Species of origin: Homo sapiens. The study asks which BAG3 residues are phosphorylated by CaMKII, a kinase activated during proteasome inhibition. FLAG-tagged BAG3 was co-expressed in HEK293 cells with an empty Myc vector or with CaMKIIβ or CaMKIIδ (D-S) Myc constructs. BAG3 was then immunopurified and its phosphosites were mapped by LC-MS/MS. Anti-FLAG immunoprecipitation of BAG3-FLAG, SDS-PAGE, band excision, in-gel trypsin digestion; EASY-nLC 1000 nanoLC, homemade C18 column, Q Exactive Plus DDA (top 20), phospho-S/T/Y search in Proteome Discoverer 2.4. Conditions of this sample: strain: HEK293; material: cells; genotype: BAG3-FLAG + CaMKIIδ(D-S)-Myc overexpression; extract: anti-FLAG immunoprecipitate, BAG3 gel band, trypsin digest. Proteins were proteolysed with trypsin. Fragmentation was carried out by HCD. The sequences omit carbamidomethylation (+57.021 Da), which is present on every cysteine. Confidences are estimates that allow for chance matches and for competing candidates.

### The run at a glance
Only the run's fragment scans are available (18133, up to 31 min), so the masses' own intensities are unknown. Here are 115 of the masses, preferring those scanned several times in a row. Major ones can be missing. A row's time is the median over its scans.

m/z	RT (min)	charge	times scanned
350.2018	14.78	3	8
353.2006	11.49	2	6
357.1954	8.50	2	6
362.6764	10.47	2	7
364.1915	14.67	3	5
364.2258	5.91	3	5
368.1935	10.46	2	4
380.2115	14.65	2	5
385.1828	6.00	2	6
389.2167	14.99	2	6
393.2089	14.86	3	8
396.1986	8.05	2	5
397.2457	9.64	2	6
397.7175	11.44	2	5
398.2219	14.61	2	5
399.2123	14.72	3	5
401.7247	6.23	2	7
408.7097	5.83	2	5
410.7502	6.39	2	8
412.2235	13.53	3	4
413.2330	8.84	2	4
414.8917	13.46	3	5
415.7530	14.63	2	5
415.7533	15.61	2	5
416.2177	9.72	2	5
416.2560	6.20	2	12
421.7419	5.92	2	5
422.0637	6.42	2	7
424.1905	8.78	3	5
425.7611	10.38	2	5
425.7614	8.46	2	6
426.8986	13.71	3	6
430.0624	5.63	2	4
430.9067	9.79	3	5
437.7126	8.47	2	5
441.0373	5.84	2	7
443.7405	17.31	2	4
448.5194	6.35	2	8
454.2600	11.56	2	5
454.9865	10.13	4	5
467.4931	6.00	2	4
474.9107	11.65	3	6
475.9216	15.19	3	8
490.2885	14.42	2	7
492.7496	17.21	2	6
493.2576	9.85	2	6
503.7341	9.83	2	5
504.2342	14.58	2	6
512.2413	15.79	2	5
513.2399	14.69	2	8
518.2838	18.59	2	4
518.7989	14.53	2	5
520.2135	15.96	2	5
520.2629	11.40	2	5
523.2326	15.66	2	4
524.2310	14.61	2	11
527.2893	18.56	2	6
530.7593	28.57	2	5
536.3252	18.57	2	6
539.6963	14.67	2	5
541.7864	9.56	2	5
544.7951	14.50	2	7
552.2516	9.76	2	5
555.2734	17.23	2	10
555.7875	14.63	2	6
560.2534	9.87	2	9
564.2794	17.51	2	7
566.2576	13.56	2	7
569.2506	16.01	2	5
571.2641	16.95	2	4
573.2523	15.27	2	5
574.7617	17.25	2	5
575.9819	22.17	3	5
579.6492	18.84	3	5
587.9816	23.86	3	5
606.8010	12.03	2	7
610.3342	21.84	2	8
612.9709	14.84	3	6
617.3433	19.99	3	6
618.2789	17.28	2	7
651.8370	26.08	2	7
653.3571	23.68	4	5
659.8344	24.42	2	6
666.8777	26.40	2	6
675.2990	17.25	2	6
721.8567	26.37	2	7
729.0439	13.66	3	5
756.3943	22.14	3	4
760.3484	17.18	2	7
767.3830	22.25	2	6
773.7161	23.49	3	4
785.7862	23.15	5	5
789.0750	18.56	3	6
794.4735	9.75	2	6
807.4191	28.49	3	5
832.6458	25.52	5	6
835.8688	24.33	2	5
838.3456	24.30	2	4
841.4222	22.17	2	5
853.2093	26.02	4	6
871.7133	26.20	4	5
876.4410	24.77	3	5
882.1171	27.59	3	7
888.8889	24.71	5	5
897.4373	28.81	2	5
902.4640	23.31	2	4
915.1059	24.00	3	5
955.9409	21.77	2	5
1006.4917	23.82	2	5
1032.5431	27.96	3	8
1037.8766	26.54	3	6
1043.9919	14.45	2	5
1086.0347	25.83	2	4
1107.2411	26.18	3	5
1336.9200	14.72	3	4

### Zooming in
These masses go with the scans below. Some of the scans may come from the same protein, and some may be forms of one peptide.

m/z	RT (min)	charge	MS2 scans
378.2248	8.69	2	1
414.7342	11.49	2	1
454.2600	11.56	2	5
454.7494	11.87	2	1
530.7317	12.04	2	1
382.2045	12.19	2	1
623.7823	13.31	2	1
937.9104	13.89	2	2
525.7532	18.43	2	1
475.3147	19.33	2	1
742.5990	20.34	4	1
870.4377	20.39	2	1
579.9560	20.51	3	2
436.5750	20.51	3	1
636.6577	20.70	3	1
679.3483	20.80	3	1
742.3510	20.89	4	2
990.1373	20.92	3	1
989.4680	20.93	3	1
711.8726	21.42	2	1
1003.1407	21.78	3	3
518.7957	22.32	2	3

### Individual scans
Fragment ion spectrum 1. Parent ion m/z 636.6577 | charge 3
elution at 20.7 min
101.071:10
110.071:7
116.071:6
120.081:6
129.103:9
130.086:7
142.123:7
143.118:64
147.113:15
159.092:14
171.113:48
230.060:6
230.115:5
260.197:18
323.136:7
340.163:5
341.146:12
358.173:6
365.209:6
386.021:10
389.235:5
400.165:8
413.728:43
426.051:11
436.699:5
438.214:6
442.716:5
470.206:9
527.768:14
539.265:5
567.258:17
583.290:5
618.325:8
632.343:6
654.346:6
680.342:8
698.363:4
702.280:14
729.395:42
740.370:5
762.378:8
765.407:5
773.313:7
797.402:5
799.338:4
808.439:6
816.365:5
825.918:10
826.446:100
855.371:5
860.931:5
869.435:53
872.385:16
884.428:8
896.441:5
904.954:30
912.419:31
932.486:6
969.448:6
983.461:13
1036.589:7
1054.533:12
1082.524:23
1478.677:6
Proposed peptide: VASGNGDRDPLPPGWEIK, 99%
Protein: BAG family molecular chaperone regulator 3 (BAG3, O95817)
Fragment assignments: [(129.103, "y1-H2O"), (130.086, "y1-NH3"), (143.118, "a2"), (147.113, "y1"), (159.092, "imm W"), (171.113, "b2"), (260.197, "y2"), (389.235, "y3"), (413.728, "y7²⁺"), (436.699, "b9²⁺"), (438.214, "internal-PPGW"), (470.206, "internal-PGWE"), (567.258, "internal-PPGWE"), (583.290, "internal-PGWEI"), (632.343, "y5"), (680.342, "internal-PPGWEI"), (729.395, "y6"), (797.402, "y14²⁺"), (808.439, "y7-H2O"), (825.918, "y15²⁺"), (826.446, "y7"), (855.371, "b9-NH3"), (860.931, "y16-NH3²⁺"), (869.435, "y16²⁺"), (872.385, "b9"), (896.441, "y17-NH3²⁺"), (904.954, "y17²⁺"), (969.448, "b10"), (1036.589, "y9"), (1054.533, "a11"), (1082.524, "b11")]

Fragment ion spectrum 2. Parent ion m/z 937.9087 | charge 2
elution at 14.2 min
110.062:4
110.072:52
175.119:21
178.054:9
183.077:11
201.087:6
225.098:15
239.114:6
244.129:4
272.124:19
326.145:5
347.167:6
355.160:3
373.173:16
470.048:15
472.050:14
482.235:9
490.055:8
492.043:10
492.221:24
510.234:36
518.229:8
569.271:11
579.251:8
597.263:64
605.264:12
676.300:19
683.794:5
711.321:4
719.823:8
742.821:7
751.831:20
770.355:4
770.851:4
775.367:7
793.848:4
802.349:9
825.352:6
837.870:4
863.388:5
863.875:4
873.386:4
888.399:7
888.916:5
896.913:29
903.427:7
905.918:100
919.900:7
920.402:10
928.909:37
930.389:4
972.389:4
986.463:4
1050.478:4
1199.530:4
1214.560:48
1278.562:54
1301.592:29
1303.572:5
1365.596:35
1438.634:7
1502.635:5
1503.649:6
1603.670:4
Proposed peptide: (+42.01)-SAATHSPMM(+15.99)QVASGNGDR, 98%
Protein: BAG family molecular chaperone regulator 3 (BAG3, O95817)
Fragment assignments: [(110.072, "imm H"), (175.119, "y1"), (183.077, "b2-H2O"), (201.087, "b2"), (225.098, "internal-HS"), (239.114, "internal-TH"), (244.129, "a3"), (272.124, "b3"), (326.145, "internal-THS"), (347.167, "y3"), (355.160, "b4-H2O"), (373.173, "b4"), (482.235, "a5"), (492.221, "b5-H2O"), (510.234, "b5"), (518.229, "y5"), (569.271, "a6"), (579.251, "b6-H2O"), (597.263, "b6"), (605.264, "y6"), (676.300, "y7"), (742.821, "y14-H2O²⁺"), (751.831, "y14²⁺"), (770.355, "y15-CH4SO²⁺"), (770.851, "y15-CH4SO²⁺+i"), (775.367, "y8"), (793.848, "y15-NH3²⁺"), (802.349, "y15²⁺"), (825.352, "b8"), (837.870, "y16²⁺"), (873.386, "y17²⁺"), (903.427, "y9"), (928.909, "precursor-H2O²⁺"), (972.389, "b9"), (986.463, "y10-CH4SO"), (1050.478, "y10"), (1199.530, "b11"), (1214.560, "y12-CH4SO"), (1278.562, "y12"), (1301.592, "y13-CH4SO"), (1365.596, "y13"), (1502.635, "y14"), (1503.649, "y14+i"), (1603.670, "y15")]

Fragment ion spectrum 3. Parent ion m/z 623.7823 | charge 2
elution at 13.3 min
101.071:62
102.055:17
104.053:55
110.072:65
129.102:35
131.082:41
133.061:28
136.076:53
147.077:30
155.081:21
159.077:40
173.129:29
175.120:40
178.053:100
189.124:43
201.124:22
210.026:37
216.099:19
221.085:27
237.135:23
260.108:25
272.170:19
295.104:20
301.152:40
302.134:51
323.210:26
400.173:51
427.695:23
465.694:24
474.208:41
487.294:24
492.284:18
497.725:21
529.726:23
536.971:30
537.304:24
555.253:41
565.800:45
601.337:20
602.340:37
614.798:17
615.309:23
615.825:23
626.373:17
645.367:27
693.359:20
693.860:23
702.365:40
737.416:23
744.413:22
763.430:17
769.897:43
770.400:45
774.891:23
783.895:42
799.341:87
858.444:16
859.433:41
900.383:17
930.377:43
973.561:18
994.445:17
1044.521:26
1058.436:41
Proposed peptide: SAATHSPM(+15.99)MQVA, 60%
Protein: BAG family molecular chaperone regulator 3 (BAG3, O95817), if the peptide is right
Fragment assignments: [(101.071, "imm Q"), (104.053, "imm M"), (110.072, "imm H"), (131.082, "a2"), (159.077, "b2"), (189.124, "y2"), (400.173, "b8²⁺"), (465.694, "b9²⁺"), (529.726, "b10²⁺"), (555.253, "b6"), (799.341, "b8"), (930.377, "b9"), (994.445, "b10-CH4SO"), (1058.436, "b10")]

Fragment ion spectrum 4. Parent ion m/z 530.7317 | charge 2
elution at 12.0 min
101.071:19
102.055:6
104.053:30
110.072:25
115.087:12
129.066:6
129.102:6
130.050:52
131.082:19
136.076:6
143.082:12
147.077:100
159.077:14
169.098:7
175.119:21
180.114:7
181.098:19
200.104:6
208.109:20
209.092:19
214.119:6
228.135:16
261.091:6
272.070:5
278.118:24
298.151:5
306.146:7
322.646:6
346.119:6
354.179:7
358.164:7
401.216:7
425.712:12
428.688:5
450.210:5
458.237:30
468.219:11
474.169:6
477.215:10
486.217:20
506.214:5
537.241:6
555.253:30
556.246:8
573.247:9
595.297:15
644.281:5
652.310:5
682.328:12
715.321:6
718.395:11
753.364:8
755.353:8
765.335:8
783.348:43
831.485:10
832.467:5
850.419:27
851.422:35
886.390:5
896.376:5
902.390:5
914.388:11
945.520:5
Proposed peptide: SAATHSPMMQ, 99%
Protein: BAG family molecular chaperone regulator 3 (BAG3, O95817)
Fragment assignments: [(101.071, "imm Q"), (104.053, "imm M"), (110.072, "imm H"), (115.087, "internal-AA-CO"), (129.066, "y1-H2O"), (130.050, "y1-NH3"), (131.082, "a2"), (143.082, "internal-AA"), (147.077, "y1"), (159.077, "b2"), (261.091, "y2-NH3"), (278.118, "y2"), (450.210, "b5-H2O"), (468.219, "b5"), (506.214, "y4"), (537.241, "b6-H2O"), (555.253, "b6"), (652.310, "b7"), (755.353, "a8"), (765.335, "b8-H2O"), (783.348, "b8"), (886.390, "a9"), (896.376, "b9-H2O"), (902.390, "y8"), (914.388, "b9")]

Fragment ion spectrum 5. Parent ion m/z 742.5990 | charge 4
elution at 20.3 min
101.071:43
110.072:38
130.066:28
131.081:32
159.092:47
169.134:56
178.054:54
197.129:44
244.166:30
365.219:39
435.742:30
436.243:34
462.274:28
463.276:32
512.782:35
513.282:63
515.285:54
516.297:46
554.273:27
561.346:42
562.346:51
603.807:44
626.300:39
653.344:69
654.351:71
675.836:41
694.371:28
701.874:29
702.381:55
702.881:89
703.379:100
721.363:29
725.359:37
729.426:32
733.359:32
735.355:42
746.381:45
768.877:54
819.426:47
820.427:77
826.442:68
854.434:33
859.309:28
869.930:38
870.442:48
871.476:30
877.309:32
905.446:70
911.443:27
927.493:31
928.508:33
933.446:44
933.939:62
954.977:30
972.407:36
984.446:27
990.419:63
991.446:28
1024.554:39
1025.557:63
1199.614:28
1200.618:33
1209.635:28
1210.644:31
Proposed peptide: SAATHSPM(+15.99)MQVASGN(+0.98)GDRDPLPPGWEIK at M+1, 30%
Protein: BAG family molecular chaperone regulator 3 (BAG3, O95817), if the peptide is right
Fragment assignments: [(101.071, "imm Q"), (110.072, "imm H"), (131.081, "a2"), (159.092, "imm W"), (654.351, "y11²⁺"), (702.881, "y12-H2O²⁺"), (703.379, "y12-H2O²⁺+i"), (826.442, "y7"), (869.930, "y16²⁺"), (905.446, "y17²⁺"), (954.977, "y18²⁺")]

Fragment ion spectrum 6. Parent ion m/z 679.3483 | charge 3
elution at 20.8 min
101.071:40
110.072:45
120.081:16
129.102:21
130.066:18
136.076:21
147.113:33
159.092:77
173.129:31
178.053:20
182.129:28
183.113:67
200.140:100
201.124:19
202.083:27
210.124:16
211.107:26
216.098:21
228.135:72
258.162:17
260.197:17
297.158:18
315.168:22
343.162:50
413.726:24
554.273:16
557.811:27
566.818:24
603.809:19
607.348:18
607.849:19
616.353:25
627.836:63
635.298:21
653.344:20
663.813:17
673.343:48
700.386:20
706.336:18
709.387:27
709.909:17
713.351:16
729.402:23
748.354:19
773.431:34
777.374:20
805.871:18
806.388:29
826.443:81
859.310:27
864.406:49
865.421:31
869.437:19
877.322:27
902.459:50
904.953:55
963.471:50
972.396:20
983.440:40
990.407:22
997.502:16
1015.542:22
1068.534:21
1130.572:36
Compared with scan 1, the neutral mass is about 128.07 Da heavier. Shared peaks include scan 1's y1, y2, y6, y7, y7²⁺, y16²⁺ and y17²⁺.
Proposed peptide: QVASGNGDRDPLPPGWEIK, 80%
Protein: BAG family molecular chaperone regulator 3 (BAG3, O95817), if the peptide is right
Fragment assignments: [(101.071, "a1"), (129.102, "y1-H2O"), (147.113, "y1"), (159.092, "imm W"), (200.140, "a2"), (210.124, "b2-H2O"), (211.107, "b2-NH3"), (216.098, "internal-ASG"), (228.135, "b2"), (260.197, "y2"), (315.168, "internal-VASG"), (413.726, "y7²⁺"), (673.343, "precursor-H2O³⁺"), (729.402, "y6"), (826.443, "y7"), (869.437, "y16²⁺"), (904.953, "y17²⁺")]

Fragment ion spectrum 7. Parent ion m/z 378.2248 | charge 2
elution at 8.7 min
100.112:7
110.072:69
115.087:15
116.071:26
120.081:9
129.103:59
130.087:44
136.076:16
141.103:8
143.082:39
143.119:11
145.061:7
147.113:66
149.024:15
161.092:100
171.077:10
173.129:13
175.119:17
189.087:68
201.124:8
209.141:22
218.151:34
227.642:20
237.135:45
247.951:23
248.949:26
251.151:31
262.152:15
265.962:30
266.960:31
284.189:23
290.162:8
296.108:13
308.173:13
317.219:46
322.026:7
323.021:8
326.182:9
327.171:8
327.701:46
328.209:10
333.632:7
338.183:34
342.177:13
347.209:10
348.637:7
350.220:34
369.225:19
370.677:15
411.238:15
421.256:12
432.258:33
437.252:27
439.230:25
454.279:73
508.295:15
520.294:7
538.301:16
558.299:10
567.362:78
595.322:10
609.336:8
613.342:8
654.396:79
Proposed peptide: TSLHVAK, 99%
Protein: A-kinase anchor protein 8 (AKAP8, O43823)
Fragment assignments: [(110.072, "imm H"), (129.103, "y1-H2O"), (130.087, "y1-NH3"), (147.113, "y1"), (161.092, "a2"), (171.077, "b2-H2O"), (189.087, "b2"), (201.124, "y2-NH3"), (209.141, "internal-HV-CO"), (218.151, "y2"), (227.642, "y4²⁺"), (237.135, "internal-HV"), (251.151, "internal-LH"), (308.173, "internal-HVA"), (317.219, "y3"), (327.701, "y6²⁺"), (338.183, "internal-SLH"), (350.220, "internal-LHV"), (411.238, "a4"), (421.256, "internal-LHVA"), (437.252, "y4-NH3"), (439.230, "b4"), (454.279, "y4"), (520.294, "b5-H2O"), (538.301, "b5"), (567.362, "y5"), (609.336, "b6"), (654.396, "y6")]

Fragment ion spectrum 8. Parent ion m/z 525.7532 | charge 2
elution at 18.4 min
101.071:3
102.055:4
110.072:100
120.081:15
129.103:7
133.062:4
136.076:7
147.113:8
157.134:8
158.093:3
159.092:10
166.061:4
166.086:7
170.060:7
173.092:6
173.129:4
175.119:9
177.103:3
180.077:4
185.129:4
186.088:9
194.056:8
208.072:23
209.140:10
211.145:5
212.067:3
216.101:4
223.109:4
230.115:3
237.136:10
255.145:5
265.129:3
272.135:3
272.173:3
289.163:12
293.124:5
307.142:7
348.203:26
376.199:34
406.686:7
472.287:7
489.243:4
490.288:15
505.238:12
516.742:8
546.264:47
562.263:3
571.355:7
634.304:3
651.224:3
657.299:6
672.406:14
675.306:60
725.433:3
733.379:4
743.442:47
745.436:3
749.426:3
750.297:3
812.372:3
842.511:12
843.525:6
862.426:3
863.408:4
Proposed peptide: unknown

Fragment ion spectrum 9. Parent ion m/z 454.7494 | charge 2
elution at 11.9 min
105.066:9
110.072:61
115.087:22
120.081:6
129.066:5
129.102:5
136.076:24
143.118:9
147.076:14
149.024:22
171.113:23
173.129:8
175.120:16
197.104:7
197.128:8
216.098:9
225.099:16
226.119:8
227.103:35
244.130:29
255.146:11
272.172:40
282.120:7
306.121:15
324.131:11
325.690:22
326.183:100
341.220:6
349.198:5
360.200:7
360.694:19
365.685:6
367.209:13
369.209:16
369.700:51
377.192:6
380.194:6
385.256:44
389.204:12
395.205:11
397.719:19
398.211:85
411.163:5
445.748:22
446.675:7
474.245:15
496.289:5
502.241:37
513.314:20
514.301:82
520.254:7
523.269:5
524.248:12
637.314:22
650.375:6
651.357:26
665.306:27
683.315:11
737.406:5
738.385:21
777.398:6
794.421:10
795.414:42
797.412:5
Proposed peptide: KEHQ(+0.98)PLR, 90%
Protein: Microtubule-actin cross-linking factor 1, isoforms 1/2/3/4/5 (MACF1, Q9UPN3)
Fragment assignments: [(110.072, "imm H"), (175.120, "y1"), (326.183, "y5²⁺"), (367.209, "a3"), (377.192, "b3-H2O"), (385.256, "y3"), (395.205, "b3"), (445.748, "precursor-H2O²⁺"), (496.289, "y4-H2O"), (514.301, "y4"), (524.248, "b4"), (651.357, "y5")]

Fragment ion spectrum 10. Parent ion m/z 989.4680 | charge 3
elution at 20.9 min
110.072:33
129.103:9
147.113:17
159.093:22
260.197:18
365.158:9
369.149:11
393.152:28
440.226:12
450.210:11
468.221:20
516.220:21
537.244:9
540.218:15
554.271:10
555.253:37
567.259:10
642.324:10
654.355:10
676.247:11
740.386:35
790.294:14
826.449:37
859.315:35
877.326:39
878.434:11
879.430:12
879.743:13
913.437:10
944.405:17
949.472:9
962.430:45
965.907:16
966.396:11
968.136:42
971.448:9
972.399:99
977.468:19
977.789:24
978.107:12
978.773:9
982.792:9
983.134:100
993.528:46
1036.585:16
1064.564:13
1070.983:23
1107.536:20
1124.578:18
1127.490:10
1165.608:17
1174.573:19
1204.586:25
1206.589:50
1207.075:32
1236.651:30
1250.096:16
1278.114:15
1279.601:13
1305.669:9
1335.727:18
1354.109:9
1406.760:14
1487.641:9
Against scan 1, the neutral mass is about 1058.43 Da heavier. Shared peaks include scan 1's y1, y2, y7 and y9. Shifted by that mass, divided by the ion's charge: scan 1's b9²⁺ to 965.907 (b19²⁺ here).
Proposed peptide: SAATHSPMM(+15.99)QVASGN(+0.98)GDRDPLPPGWEIK, 55%; or SAATHSPM(+15.99)MQVASGN(+0.98)GDRDPLPPGWEIK, 30%
Positional isomers that this scan does not fully resolve.
Protein: BAG family molecular chaperone regulator 3 (BAG3, O95817)
Fragment assignments under the best match: [(110.072, "imm H"), (129.103, "y1-H2O"), (147.113, "y1"), (159.093, "imm W"), (260.197, "y2"), (440.226, "a5"), (450.210, "b5-H2O"), (468.221, "b5"), (537.244, "b6-H2O"), (555.253, "b6"), (567.259, "internal-PPGWE"), (654.355, "y11²⁺"), (740.386, "y13²⁺"), (826.449, "y7"), (965.907, "b19²⁺"), (968.136, "precursor-CH4SO³⁺"), (1036.585, "y9"), (1070.983, "b21²⁺"), (1250.096, "y23²⁺"), (1354.109, "b26²⁺"), (1487.641, "b15")]

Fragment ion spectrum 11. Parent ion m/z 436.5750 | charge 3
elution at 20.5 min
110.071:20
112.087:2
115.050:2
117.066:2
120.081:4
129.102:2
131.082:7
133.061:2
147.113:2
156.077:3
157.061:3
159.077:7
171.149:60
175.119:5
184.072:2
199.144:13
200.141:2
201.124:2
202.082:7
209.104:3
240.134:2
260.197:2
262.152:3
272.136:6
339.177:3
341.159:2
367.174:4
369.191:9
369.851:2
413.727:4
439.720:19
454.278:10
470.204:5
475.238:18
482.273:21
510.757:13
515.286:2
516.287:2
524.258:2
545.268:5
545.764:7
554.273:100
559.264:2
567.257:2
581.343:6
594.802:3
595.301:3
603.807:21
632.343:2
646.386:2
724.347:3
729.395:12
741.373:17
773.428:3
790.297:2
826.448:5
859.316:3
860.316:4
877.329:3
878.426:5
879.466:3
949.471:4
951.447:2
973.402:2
Against scan 1, this peptide measures about 600.25 Da lighter. Shared peaks include that scan's y1, y2, y5, y6, y7 and y7²⁺. Shifted by that mass: scan 1's b9 to 272.136 (b2 here), b10 to 369.191 (b3 here), b11 to 482.273 (b4 here).
Proposed peptide: RDPLPPGWEIK, 90%
Protein: BAG family molecular chaperone regulator 3 (BAG3, O95817)
Fragment assignments: [(112.087, "imm R-NH3"), (129.102, "y1-H2O"), (147.113, "y1"), (260.197, "y2"), (272.136, "b2"), (369.191, "b3"), (413.727, "y7²⁺"), (454.278, "a4"), (482.273, "b4"), (632.343, "y5"), (729.395, "y6"), (826.448, "y7")]

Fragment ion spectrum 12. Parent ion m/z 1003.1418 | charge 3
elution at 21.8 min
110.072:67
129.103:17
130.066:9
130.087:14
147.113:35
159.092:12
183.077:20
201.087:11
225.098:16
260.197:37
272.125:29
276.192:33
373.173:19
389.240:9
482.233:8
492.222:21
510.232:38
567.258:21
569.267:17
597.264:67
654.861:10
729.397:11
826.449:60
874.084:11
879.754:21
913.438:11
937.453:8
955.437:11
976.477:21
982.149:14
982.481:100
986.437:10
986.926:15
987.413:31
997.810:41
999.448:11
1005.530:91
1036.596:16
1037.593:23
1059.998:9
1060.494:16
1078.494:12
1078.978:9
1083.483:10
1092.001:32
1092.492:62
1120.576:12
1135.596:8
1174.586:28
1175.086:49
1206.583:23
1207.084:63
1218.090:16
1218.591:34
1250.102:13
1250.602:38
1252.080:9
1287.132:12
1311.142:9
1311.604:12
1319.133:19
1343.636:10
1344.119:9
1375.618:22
Proposed peptide: (+42.01)-SAATHSPM(+15.99)MQVASGNGDRDPLPPGWEIK, 20%; or (+42.01)-SAATHSPMM(+15.99)QVASGNGDRDPLPPGWEIK, 20%
Positional isomers that this scan does not fully resolve.
Protein: BAG family molecular chaperone regulator 3 (BAG3, O95817), if the peptide is right
Fragment assignments under the best match: [(110.072, "imm H"), (129.103, "y1-H2O"), (130.087, "y1-NH3"), (147.113, "y1"), (159.092, "imm W"), (183.077, "b2-H2O"), (201.087, "b2"), (260.197, "y2"), (272.125, "b3"), (373.173, "b4"), (389.240, "y3"), (492.222, "b5-H2O"), (510.232, "b5"), (567.258, "internal-PPGWE"), (569.267, "a6"), (597.264, "b6"), (729.397, "y6"), (826.449, "y7")]

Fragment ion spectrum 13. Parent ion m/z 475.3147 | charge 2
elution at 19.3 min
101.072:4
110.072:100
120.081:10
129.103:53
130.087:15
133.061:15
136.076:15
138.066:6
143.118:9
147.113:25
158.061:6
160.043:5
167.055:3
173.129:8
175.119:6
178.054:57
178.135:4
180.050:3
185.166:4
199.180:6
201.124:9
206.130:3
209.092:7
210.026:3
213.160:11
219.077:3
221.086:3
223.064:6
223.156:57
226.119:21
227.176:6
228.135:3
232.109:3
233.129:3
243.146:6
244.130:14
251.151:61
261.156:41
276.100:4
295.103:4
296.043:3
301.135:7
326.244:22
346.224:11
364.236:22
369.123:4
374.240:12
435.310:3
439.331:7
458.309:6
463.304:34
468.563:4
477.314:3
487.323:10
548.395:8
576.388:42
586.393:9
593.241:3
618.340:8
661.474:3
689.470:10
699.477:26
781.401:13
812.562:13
Proposed peptide: HLIVLINK, 99%
Protein: Eukaryotic peptide chain release factor GTP-binding subunit ERF3A (GSPT1, P15170) (or a close relative)
Fragment assignments: [(110.072, "imm H"), (129.103, "y1-H2O"), (130.087, "y1-NH3"), (147.113, "y1"), (185.166, "internal-IV-CO"), (199.180, "internal-LI-CO"), (213.160, "internal-IV"), (223.156, "a2"), (227.176, "internal-LI"), (228.135, "internal-IN"), (243.146, "y2-H2O"), (244.130, "y2-NH3"), (251.151, "b2"), (261.156, "y2"), (326.244, "internal-LIV"), (346.224, "b3-H2O"), (364.236, "b3"), (374.240, "y3"), (435.310, "a4"), (439.331, "internal-LIVL"), (463.304, "b4"), (487.323, "y4"), (548.395, "a5"), (576.388, "b5"), (586.393, "y5"), (661.474, "a6"), (689.470, "b6"), (699.477, "y6"), (812.562, "y7")]

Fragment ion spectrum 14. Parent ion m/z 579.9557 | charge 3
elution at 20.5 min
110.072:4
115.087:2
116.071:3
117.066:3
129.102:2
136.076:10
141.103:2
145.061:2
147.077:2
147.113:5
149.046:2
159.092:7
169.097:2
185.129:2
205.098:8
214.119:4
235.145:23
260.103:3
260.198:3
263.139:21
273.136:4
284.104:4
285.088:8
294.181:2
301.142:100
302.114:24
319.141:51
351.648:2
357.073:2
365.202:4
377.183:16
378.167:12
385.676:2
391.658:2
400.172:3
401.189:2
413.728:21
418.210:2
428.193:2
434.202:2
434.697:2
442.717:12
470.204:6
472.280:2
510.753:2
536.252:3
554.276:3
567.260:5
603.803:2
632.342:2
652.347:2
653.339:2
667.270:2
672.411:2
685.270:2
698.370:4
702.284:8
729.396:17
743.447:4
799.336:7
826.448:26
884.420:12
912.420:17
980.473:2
Against scan 1, this peptide measures about 170.11 Da lighter. The peaks in common include that scan's y1, y2, y5, y6, y7 and y7²⁺. Shifted by that mass, divided by the ion's charge: scan 1's b9 to 702.284 (b7 here), b9²⁺ to 351.648 (b7²⁺ here), b10 to 799.336 (b8 here), b11 to 912.420 (b9 here).
Proposed peptide: SGNGDRDPLPPGWEIK, 99%
Protein: BAG family molecular chaperone regulator 3 (BAG3, O95817)
Fragment assignments: [(117.066, "a2"), (129.102, "y1-H2O"), (145.061, "b2"), (147.113, "y1"), (159.092, "imm W"), (260.198, "y2"), (351.648, "b7²⁺"), (365.202, "y6²⁺"), (391.658, "b8-NH3²⁺"), (400.172, "b8²⁺"), (413.728, "y7²⁺"), (470.204, "internal-PGWE"), (567.260, "internal-PPGWE"), (632.342, "y5"), (702.284, "b7"), (729.396, "y6"), (799.336, "b8"), (826.448, "y7"), (884.420, "a9"), (912.420, "b9")]

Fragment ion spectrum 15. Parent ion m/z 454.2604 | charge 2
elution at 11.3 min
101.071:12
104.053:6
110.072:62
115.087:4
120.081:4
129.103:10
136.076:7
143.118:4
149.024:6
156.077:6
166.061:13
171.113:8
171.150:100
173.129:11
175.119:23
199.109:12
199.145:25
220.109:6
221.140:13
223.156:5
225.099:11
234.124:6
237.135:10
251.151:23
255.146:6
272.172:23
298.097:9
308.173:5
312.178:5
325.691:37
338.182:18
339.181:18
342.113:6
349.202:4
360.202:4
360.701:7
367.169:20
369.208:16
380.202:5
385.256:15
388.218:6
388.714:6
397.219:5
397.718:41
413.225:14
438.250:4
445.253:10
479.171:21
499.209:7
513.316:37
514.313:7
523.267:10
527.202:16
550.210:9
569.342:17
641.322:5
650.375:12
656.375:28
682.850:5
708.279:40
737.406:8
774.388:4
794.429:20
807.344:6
Against scan 9, the neutral mass is about 0.98 Da lighter. The peaks in common include that scan's y1 and y3. Shifted by that mass, divided by the ion's charge: that scan's b4 to 523.267, y4 to 513.316, y5 to 650.375, y5²⁺ to 325.691.
Proposed peptide: KEHQPLR, 80%
Protein: Microtubule-actin cross-linking factor 1, isoforms 1/2/3/4/5 (MACF1, Q9UPN3), if the peptide is right
Fragment assignments: [(101.071, "imm Q"), (110.072, "imm H"), (175.119, "y1"), (325.691, "y5²⁺"), (385.256, "y3"), (445.253, "precursor-H2O²⁺"), (513.316, "y4"), (523.267, "b4"), (650.375, "y5")]

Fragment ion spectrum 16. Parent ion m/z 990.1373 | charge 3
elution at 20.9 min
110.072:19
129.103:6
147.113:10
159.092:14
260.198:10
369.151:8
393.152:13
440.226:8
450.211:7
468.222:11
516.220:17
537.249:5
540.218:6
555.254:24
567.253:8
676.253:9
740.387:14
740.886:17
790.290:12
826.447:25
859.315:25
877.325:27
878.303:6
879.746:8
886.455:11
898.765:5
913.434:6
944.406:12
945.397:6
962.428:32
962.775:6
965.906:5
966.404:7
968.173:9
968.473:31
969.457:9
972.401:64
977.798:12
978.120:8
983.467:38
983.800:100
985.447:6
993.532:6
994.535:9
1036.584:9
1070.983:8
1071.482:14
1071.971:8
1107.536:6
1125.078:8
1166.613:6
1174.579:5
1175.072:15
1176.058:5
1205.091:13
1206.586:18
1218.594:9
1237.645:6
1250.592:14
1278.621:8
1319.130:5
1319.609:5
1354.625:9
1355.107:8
Proposed peptide: SAATHSPM(+15.99)MQVASGN(+0.98)GDRDPLPPGWEIK at M+2, 85%
Protein: BAG family molecular chaperone regulator 3 (BAG3, O95817)
Fragment assignments: [(110.072, "imm H"), (129.103, "y1-H2O"), (147.113, "y1"), (159.092, "imm W"), (260.198, "y2"), (440.226, "a5"), (450.211, "b5-H2O"), (468.222, "b5"), (537.249, "b6-H2O"), (555.254, "b6"), (740.387, "y13²⁺"), (740.886, "y13²⁺+i"), (826.447, "y7"), (965.906, "b19²⁺"), (966.404, "b19²⁺+i"), (983.467, "precursor-H2O³⁺"), (983.800, "precursor-NH3³⁺"), (1036.584, "y9"), (1070.983, "b21²⁺"), (1071.482, "b21²⁺+i")]

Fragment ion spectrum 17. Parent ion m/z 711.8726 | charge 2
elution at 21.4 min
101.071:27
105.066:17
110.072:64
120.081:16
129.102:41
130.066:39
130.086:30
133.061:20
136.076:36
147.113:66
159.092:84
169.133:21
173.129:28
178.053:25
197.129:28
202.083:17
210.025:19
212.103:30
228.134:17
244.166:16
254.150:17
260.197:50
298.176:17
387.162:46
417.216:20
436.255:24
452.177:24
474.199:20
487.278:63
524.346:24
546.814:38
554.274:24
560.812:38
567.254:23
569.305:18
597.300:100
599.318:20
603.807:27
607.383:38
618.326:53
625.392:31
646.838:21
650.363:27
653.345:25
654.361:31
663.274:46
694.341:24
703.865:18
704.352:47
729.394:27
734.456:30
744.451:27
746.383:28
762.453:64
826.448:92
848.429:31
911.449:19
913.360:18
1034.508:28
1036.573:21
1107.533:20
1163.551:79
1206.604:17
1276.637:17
Relative to scan 11, this peptide measures about 115.03 Da heavier. Recurring here: that scan's y1, y2, y6 and y7. Moved by the same mass: scan 11's b2 to 387.162 (b3 here), b4 to 597.300 (b5 here).
Proposed peptide: DRDPLPPGWEIK, 99%
Protein: BAG family molecular chaperone regulator 3 (BAG3, O95817)
Fragment assignments: [(129.102, "y1-H2O"), (130.086, "y1-NH3"), (147.113, "y1"), (159.092, "imm W"), (260.197, "y2"), (387.162, "b3"), (567.254, "internal-PPGWE"), (569.305, "a5"), (597.300, "b5"), (654.361, "y11²⁺"), (729.394, "y6"), (826.448, "y7"), (848.429, "b8"), (1034.508, "b9"), (1163.551, "b10"), (1276.637, "b11")]

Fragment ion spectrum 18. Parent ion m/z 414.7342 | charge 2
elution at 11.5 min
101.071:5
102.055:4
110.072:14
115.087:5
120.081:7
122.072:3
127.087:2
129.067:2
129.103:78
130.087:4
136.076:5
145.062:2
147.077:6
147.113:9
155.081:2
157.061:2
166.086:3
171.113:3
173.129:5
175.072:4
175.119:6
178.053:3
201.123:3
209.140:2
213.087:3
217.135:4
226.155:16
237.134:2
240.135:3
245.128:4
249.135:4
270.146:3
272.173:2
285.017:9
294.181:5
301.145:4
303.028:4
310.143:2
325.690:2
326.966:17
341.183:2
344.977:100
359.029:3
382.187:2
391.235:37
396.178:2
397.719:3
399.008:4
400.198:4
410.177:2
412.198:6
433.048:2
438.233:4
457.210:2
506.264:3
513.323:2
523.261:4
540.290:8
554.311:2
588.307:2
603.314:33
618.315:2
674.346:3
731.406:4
Proposed peptide: PKPDPFK, 99%
Protein: A-kinase anchor protein 8 (AKAP8, O43823)
Fragment assignments: [(120.081, "imm F"), (129.103, "y1-H2O"), (130.087, "y1-NH3"), (147.113, "y1"), (226.155, "b2"), (294.181, "y2"), (341.183, "internal-KPD"), (391.235, "y3"), (438.233, "b4"), (457.210, "internal-PDPF"), (506.264, "y4"), (603.314, "y5"), (731.406, "y6")]

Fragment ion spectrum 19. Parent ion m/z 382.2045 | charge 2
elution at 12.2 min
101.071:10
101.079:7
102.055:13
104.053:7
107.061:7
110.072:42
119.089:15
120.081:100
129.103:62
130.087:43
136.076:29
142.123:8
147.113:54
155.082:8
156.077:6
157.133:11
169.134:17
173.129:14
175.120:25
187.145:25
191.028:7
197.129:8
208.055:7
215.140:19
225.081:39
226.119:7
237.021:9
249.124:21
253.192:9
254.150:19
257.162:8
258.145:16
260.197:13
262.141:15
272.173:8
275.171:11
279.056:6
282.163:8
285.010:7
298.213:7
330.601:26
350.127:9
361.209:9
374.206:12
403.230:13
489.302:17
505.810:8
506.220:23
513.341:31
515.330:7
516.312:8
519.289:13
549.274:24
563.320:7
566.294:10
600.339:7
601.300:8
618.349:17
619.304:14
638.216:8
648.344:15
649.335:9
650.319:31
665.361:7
Proposed peptide: LTGMVDK, 98%
Protein: Eukaryotic peptide chain release factor GTP-binding subunit ERF3A (GSPT1, P15170) (or a close relative)
Fragment assignments: [(104.053, "imm M"), (129.103, "y1-H2O"), (130.087, "y1-NH3"), (147.113, "y1"), (187.145, "a2"), (197.129, "b2-H2O"), (215.140, "b2"), (254.150, "b3-H2O"), (262.141, "y2"), (361.209, "y3"), (549.274, "y5"), (650.319, "y6")]

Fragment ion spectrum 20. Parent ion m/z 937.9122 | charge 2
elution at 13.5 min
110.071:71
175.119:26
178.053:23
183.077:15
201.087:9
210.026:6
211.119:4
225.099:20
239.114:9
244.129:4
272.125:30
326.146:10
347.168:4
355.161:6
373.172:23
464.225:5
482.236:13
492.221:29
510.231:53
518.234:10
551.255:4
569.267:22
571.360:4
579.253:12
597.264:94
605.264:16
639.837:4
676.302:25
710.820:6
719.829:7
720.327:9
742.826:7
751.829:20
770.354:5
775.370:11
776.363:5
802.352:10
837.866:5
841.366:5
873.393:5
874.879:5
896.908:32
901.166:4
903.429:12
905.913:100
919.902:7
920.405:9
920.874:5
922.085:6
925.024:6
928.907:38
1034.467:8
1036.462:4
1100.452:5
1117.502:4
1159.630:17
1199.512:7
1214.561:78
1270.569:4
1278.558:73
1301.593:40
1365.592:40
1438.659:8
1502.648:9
Same precursor as scan 2. A modification may sit on another residue here, which would move the fragments between the two sites. Recurring here: that scan's y9, y12, y13, y14, y14²⁺, y15²⁺, y16²⁺ and y17²⁺.
Proposed peptide: (+42.01)-SAATHSPM(+15.99)MQVASGNGDR, 95%
Protein: BAG family molecular chaperone regulator 3 (BAG3, O95817)
Fragment assignments: [(110.071, "imm H"), (175.119, "y1"), (183.077, "b2-H2O"), (201.087, "b2"), (211.119, "internal-TH-CO"), (225.099, "internal-HS"), (239.114, "internal-TH"), (244.129, "a3"), (272.125, "b3"), (326.146, "internal-THS"), (347.168, "y3"), (355.161, "b4-H2O"), (373.172, "b4"), (482.236, "a5"), (492.221, "b5-H2O"), (510.231, "b5"), (518.234, "y5"), (569.267, "a6"), (579.253, "b6-H2O"), (597.264, "b6"), (605.264, "y6"), (676.302, "y7"), (719.829, "y14-CH4SO²⁺"), (720.327, "y14-CH4SO²⁺+i"), (742.826, "y14-H2O²⁺"), (751.829, "y14²⁺"), (770.354, "y15-CH4SO²⁺"), (775.370, "y8"), (802.352, "y15²⁺"), (837.866, "y16²⁺"), (873.393, "y17²⁺"), (903.429, "y9"), (905.913, "precursor-CH4SO²⁺"), (928.907, "precursor-H2O²⁺"), (1034.467, "y10"), (1100.452, "b10"), (1117.502, "y11-CH4SO"), (1199.512, "b11"), (1214.561, "y12-CH4SO"), (1278.558, "y12"), (1301.593, "y13-CH4SO"), (1365.592, "y13"), (1438.659, "y14-CH4SO"), (1502.648, "y14")]

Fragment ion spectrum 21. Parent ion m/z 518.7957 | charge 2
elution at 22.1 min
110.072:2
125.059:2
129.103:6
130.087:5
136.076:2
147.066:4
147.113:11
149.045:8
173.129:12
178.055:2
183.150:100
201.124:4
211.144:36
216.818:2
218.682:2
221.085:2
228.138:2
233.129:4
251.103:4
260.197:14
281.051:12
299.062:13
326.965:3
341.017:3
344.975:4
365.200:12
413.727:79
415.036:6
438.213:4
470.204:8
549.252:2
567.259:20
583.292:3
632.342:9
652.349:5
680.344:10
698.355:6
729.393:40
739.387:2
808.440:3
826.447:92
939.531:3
Compared with scan 11, the neutral mass is about 271.13 Da lighter. Recurring here: that scan's y1, y2, y5, y6, y7 and y7²⁺. Moved by the same mass: that scan's b4 to 211.144 (b2 here).
Proposed peptide: PLPPGWEIK, 99%
Protein: BAG family molecular chaperone regulator 3 (BAG3, O95817)
Fragment assignments: [(129.103, "y1-H2O"), (130.087, "y1-NH3"), (147.113, "y1"), (183.150, "a2"), (211.144, "b2"), (260.197, "y2"), (365.200, "y6²⁺"), (413.727, "y7²⁺"), (438.213, "internal-PPGW"), (470.204, "internal-PGWE"), (567.259, "internal-PPGWE"), (583.292, "internal-PGWEI"), (632.342, "y5"), (680.344, "internal-PPGWEI"), (729.393, "y6"), (808.440, "y7-H2O"), (826.447, "y7"), (939.531, "y8")]

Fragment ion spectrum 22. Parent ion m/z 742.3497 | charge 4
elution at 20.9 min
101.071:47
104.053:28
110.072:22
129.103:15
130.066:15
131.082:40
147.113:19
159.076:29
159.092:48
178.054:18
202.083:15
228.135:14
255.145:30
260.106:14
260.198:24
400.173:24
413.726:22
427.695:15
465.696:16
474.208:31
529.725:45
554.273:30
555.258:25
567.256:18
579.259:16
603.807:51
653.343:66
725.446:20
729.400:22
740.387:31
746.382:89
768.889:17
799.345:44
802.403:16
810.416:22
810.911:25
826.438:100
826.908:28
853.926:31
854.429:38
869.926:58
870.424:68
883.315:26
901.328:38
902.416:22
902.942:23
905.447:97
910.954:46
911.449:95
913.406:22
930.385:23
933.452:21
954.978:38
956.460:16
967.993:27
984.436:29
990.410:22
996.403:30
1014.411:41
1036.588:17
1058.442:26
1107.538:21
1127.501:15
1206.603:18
Compared with scan 1, this peptide measures about 1058.42 Da heavier. Shared peaks include that scan's y1, y2, y6, y7, y7²⁺ and y9.
Proposed peptide: SAATHSPM(+15.99)MQVASGN(+0.98)GDRDPLPPGWEIK, 90%
Protein: BAG family molecular chaperone regulator 3 (BAG3, O95817)
Fragment assignments: [(101.071, "imm Q"), (104.053, "imm M"), (110.072, "imm H"), (129.103, "y1-H2O"), (131.082, "a2"), (147.113, "y1"), (159.076, "b2"), (159.092, "imm W"), (228.135, "internal-QV"), (260.106, "internal-MQ"), (260.198, "y2"), (400.173, "b8²⁺"), (413.726, "y7²⁺"), (465.696, "b9²⁺"), (529.725, "b10²⁺"), (555.258, "b6"), (567.256, "internal-PPGWE"), (579.259, "b11²⁺"), (729.400, "y6"), (740.387, "y13²⁺"), (799.345, "b8"), (826.438, "y7"), (869.926, "y16²⁺"), (870.424, "y16²⁺+i"), (905.447, "y17²⁺"), (930.385, "b9"), (954.978, "y18²⁺"), (1036.588, "y9"), (1058.442, "b10")]

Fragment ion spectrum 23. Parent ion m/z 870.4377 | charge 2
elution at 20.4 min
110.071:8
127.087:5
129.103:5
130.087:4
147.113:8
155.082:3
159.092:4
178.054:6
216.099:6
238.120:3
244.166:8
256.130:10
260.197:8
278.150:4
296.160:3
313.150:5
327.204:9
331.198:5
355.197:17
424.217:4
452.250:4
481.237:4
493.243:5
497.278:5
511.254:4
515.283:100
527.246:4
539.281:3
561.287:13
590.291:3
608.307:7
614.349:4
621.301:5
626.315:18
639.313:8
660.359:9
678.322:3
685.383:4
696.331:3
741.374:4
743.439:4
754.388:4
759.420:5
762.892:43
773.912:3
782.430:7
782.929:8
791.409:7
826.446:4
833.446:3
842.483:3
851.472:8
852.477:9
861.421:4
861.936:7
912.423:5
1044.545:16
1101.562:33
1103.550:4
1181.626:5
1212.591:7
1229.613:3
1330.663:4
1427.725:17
Proposed peptide: TGGPPTQGPGMVVGDELK, 99%
Protein: Protein transport protein Sec23B (SEC23B, Q15437)
Fragment assignments: [(127.087, "internal-GP-CO"), (129.103, "y1-H2O"), (130.087, "y1-NH3"), (147.113, "y1"), (155.082, "internal-GP"), (216.099, "b3"), (260.197, "y2"), (278.150, "internal-PPT-H2O"), (296.160, "internal-PPT"), (313.150, "b4"), (424.217, "internal-PPTQ"), (481.237, "internal-PPTQG"), (493.243, "b6-H2O"), (511.254, "b6"), (561.287, "y5"), (621.301, "b7-H2O"), (639.313, "b7"), (660.359, "y6"), (678.322, "b8-H2O"), (696.331, "b8"), (754.388, "y15-NH3²⁺"), (759.420, "y7"), (762.892, "y15²⁺"), (791.409, "y16²⁺"), (861.421, "precursor-H2O²⁺"), (861.936, "precursor-NH3²⁺"), (1044.545, "y10"), (1101.562, "y11"), (1212.591, "y12-NH3"), (1229.613, "y12"), (1330.663, "y13"), (1427.725, "y14")]

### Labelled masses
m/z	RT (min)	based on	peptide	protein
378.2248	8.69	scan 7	TSLHVAK	AKAP8
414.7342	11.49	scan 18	PKPDPFK	AKAP8
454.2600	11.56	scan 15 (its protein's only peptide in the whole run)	KEHQPLR (uncertain)	MACF1, if the peptide is right (rests on one peptide)
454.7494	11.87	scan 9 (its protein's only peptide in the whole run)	KEHQ(+0.98)PLR	MACF1 (rests on one peptide)
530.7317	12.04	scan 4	SAATHSPMMQ	BAG3
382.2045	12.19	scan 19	LTGMVDK	GSPT1 (or a close relative)
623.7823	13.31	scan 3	SAATHSPM(+15.99)MQVA (uncertain)	BAG3, if the peptide is right
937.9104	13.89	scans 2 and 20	(+42.01)-SAATHSPMM(+15.99)QVASGNGDR	BAG3
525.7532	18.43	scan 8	unknown	-
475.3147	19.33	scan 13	HLIVLINK	GSPT1 (or a close relative)
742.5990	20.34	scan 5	SAATHSPM(+15.99)MQVASGN(+0.98)GDRDPLPPGWEIK at M+1 (only a guess)	BAG3, if the peptide is right
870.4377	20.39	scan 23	TGGPPTQGPGMVVGDELK	SEC23B
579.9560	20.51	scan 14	SGNGDRDPLPPGWEIK	BAG3
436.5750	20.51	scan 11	RDPLPPGWEIK	BAG3
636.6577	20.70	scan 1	VASGNGDRDPLPPGWEIK	BAG3
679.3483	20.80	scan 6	QVASGNGDRDPLPPGWEIK (uncertain)	BAG3, if the peptide is right
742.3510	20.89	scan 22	SAATHSPM(+15.99)MQVASGN(+0.98)GDRDPLPPGWEIK	BAG3
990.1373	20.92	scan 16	SAATHSPM(+15.99)MQVASGN(+0.98)GDRDPLPPGWEIK at M+2	BAG3
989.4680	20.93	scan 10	SAATHSPMM(+15.99)QVASGN(+0.98)GDRDPLPPGWEIK (site uncertain)	BAG3
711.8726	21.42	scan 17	DRDPLPPGWEIK	BAG3
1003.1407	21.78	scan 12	(+42.01)-SAATHSPM(+15.99)MQVASGNGDRDPLPPGWEIK (only a guess)	BAG3, if the peptide is right
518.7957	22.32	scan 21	PLPPGWEIK	BAG3

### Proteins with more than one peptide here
- Scans 1, 2, 4, 10, 11, 14, 16, 17, 20, 21 and 22: 8 peptides of BAG family molecular chaperone regulator 3 (BAG3, O95817). These scans cover residues 2-29 of its 575 residues. Scans 3, 5, 6 and 12 may belong here too.
- Scans 7 and 18: 2 peptides of A-kinase anchor protein 8 (AKAP8, O43823). These scans cover residues 459-465 and 518-524 of its 692 residues.
- Scans 13 and 19: 2 peptides of Eukaryotic peptide chain release factor GTP-binding subunit ERF3A (GSPT1, P15170). These scans cover residues 97-103 and 214-221 of its 499 residues. Each could also come from a close relative.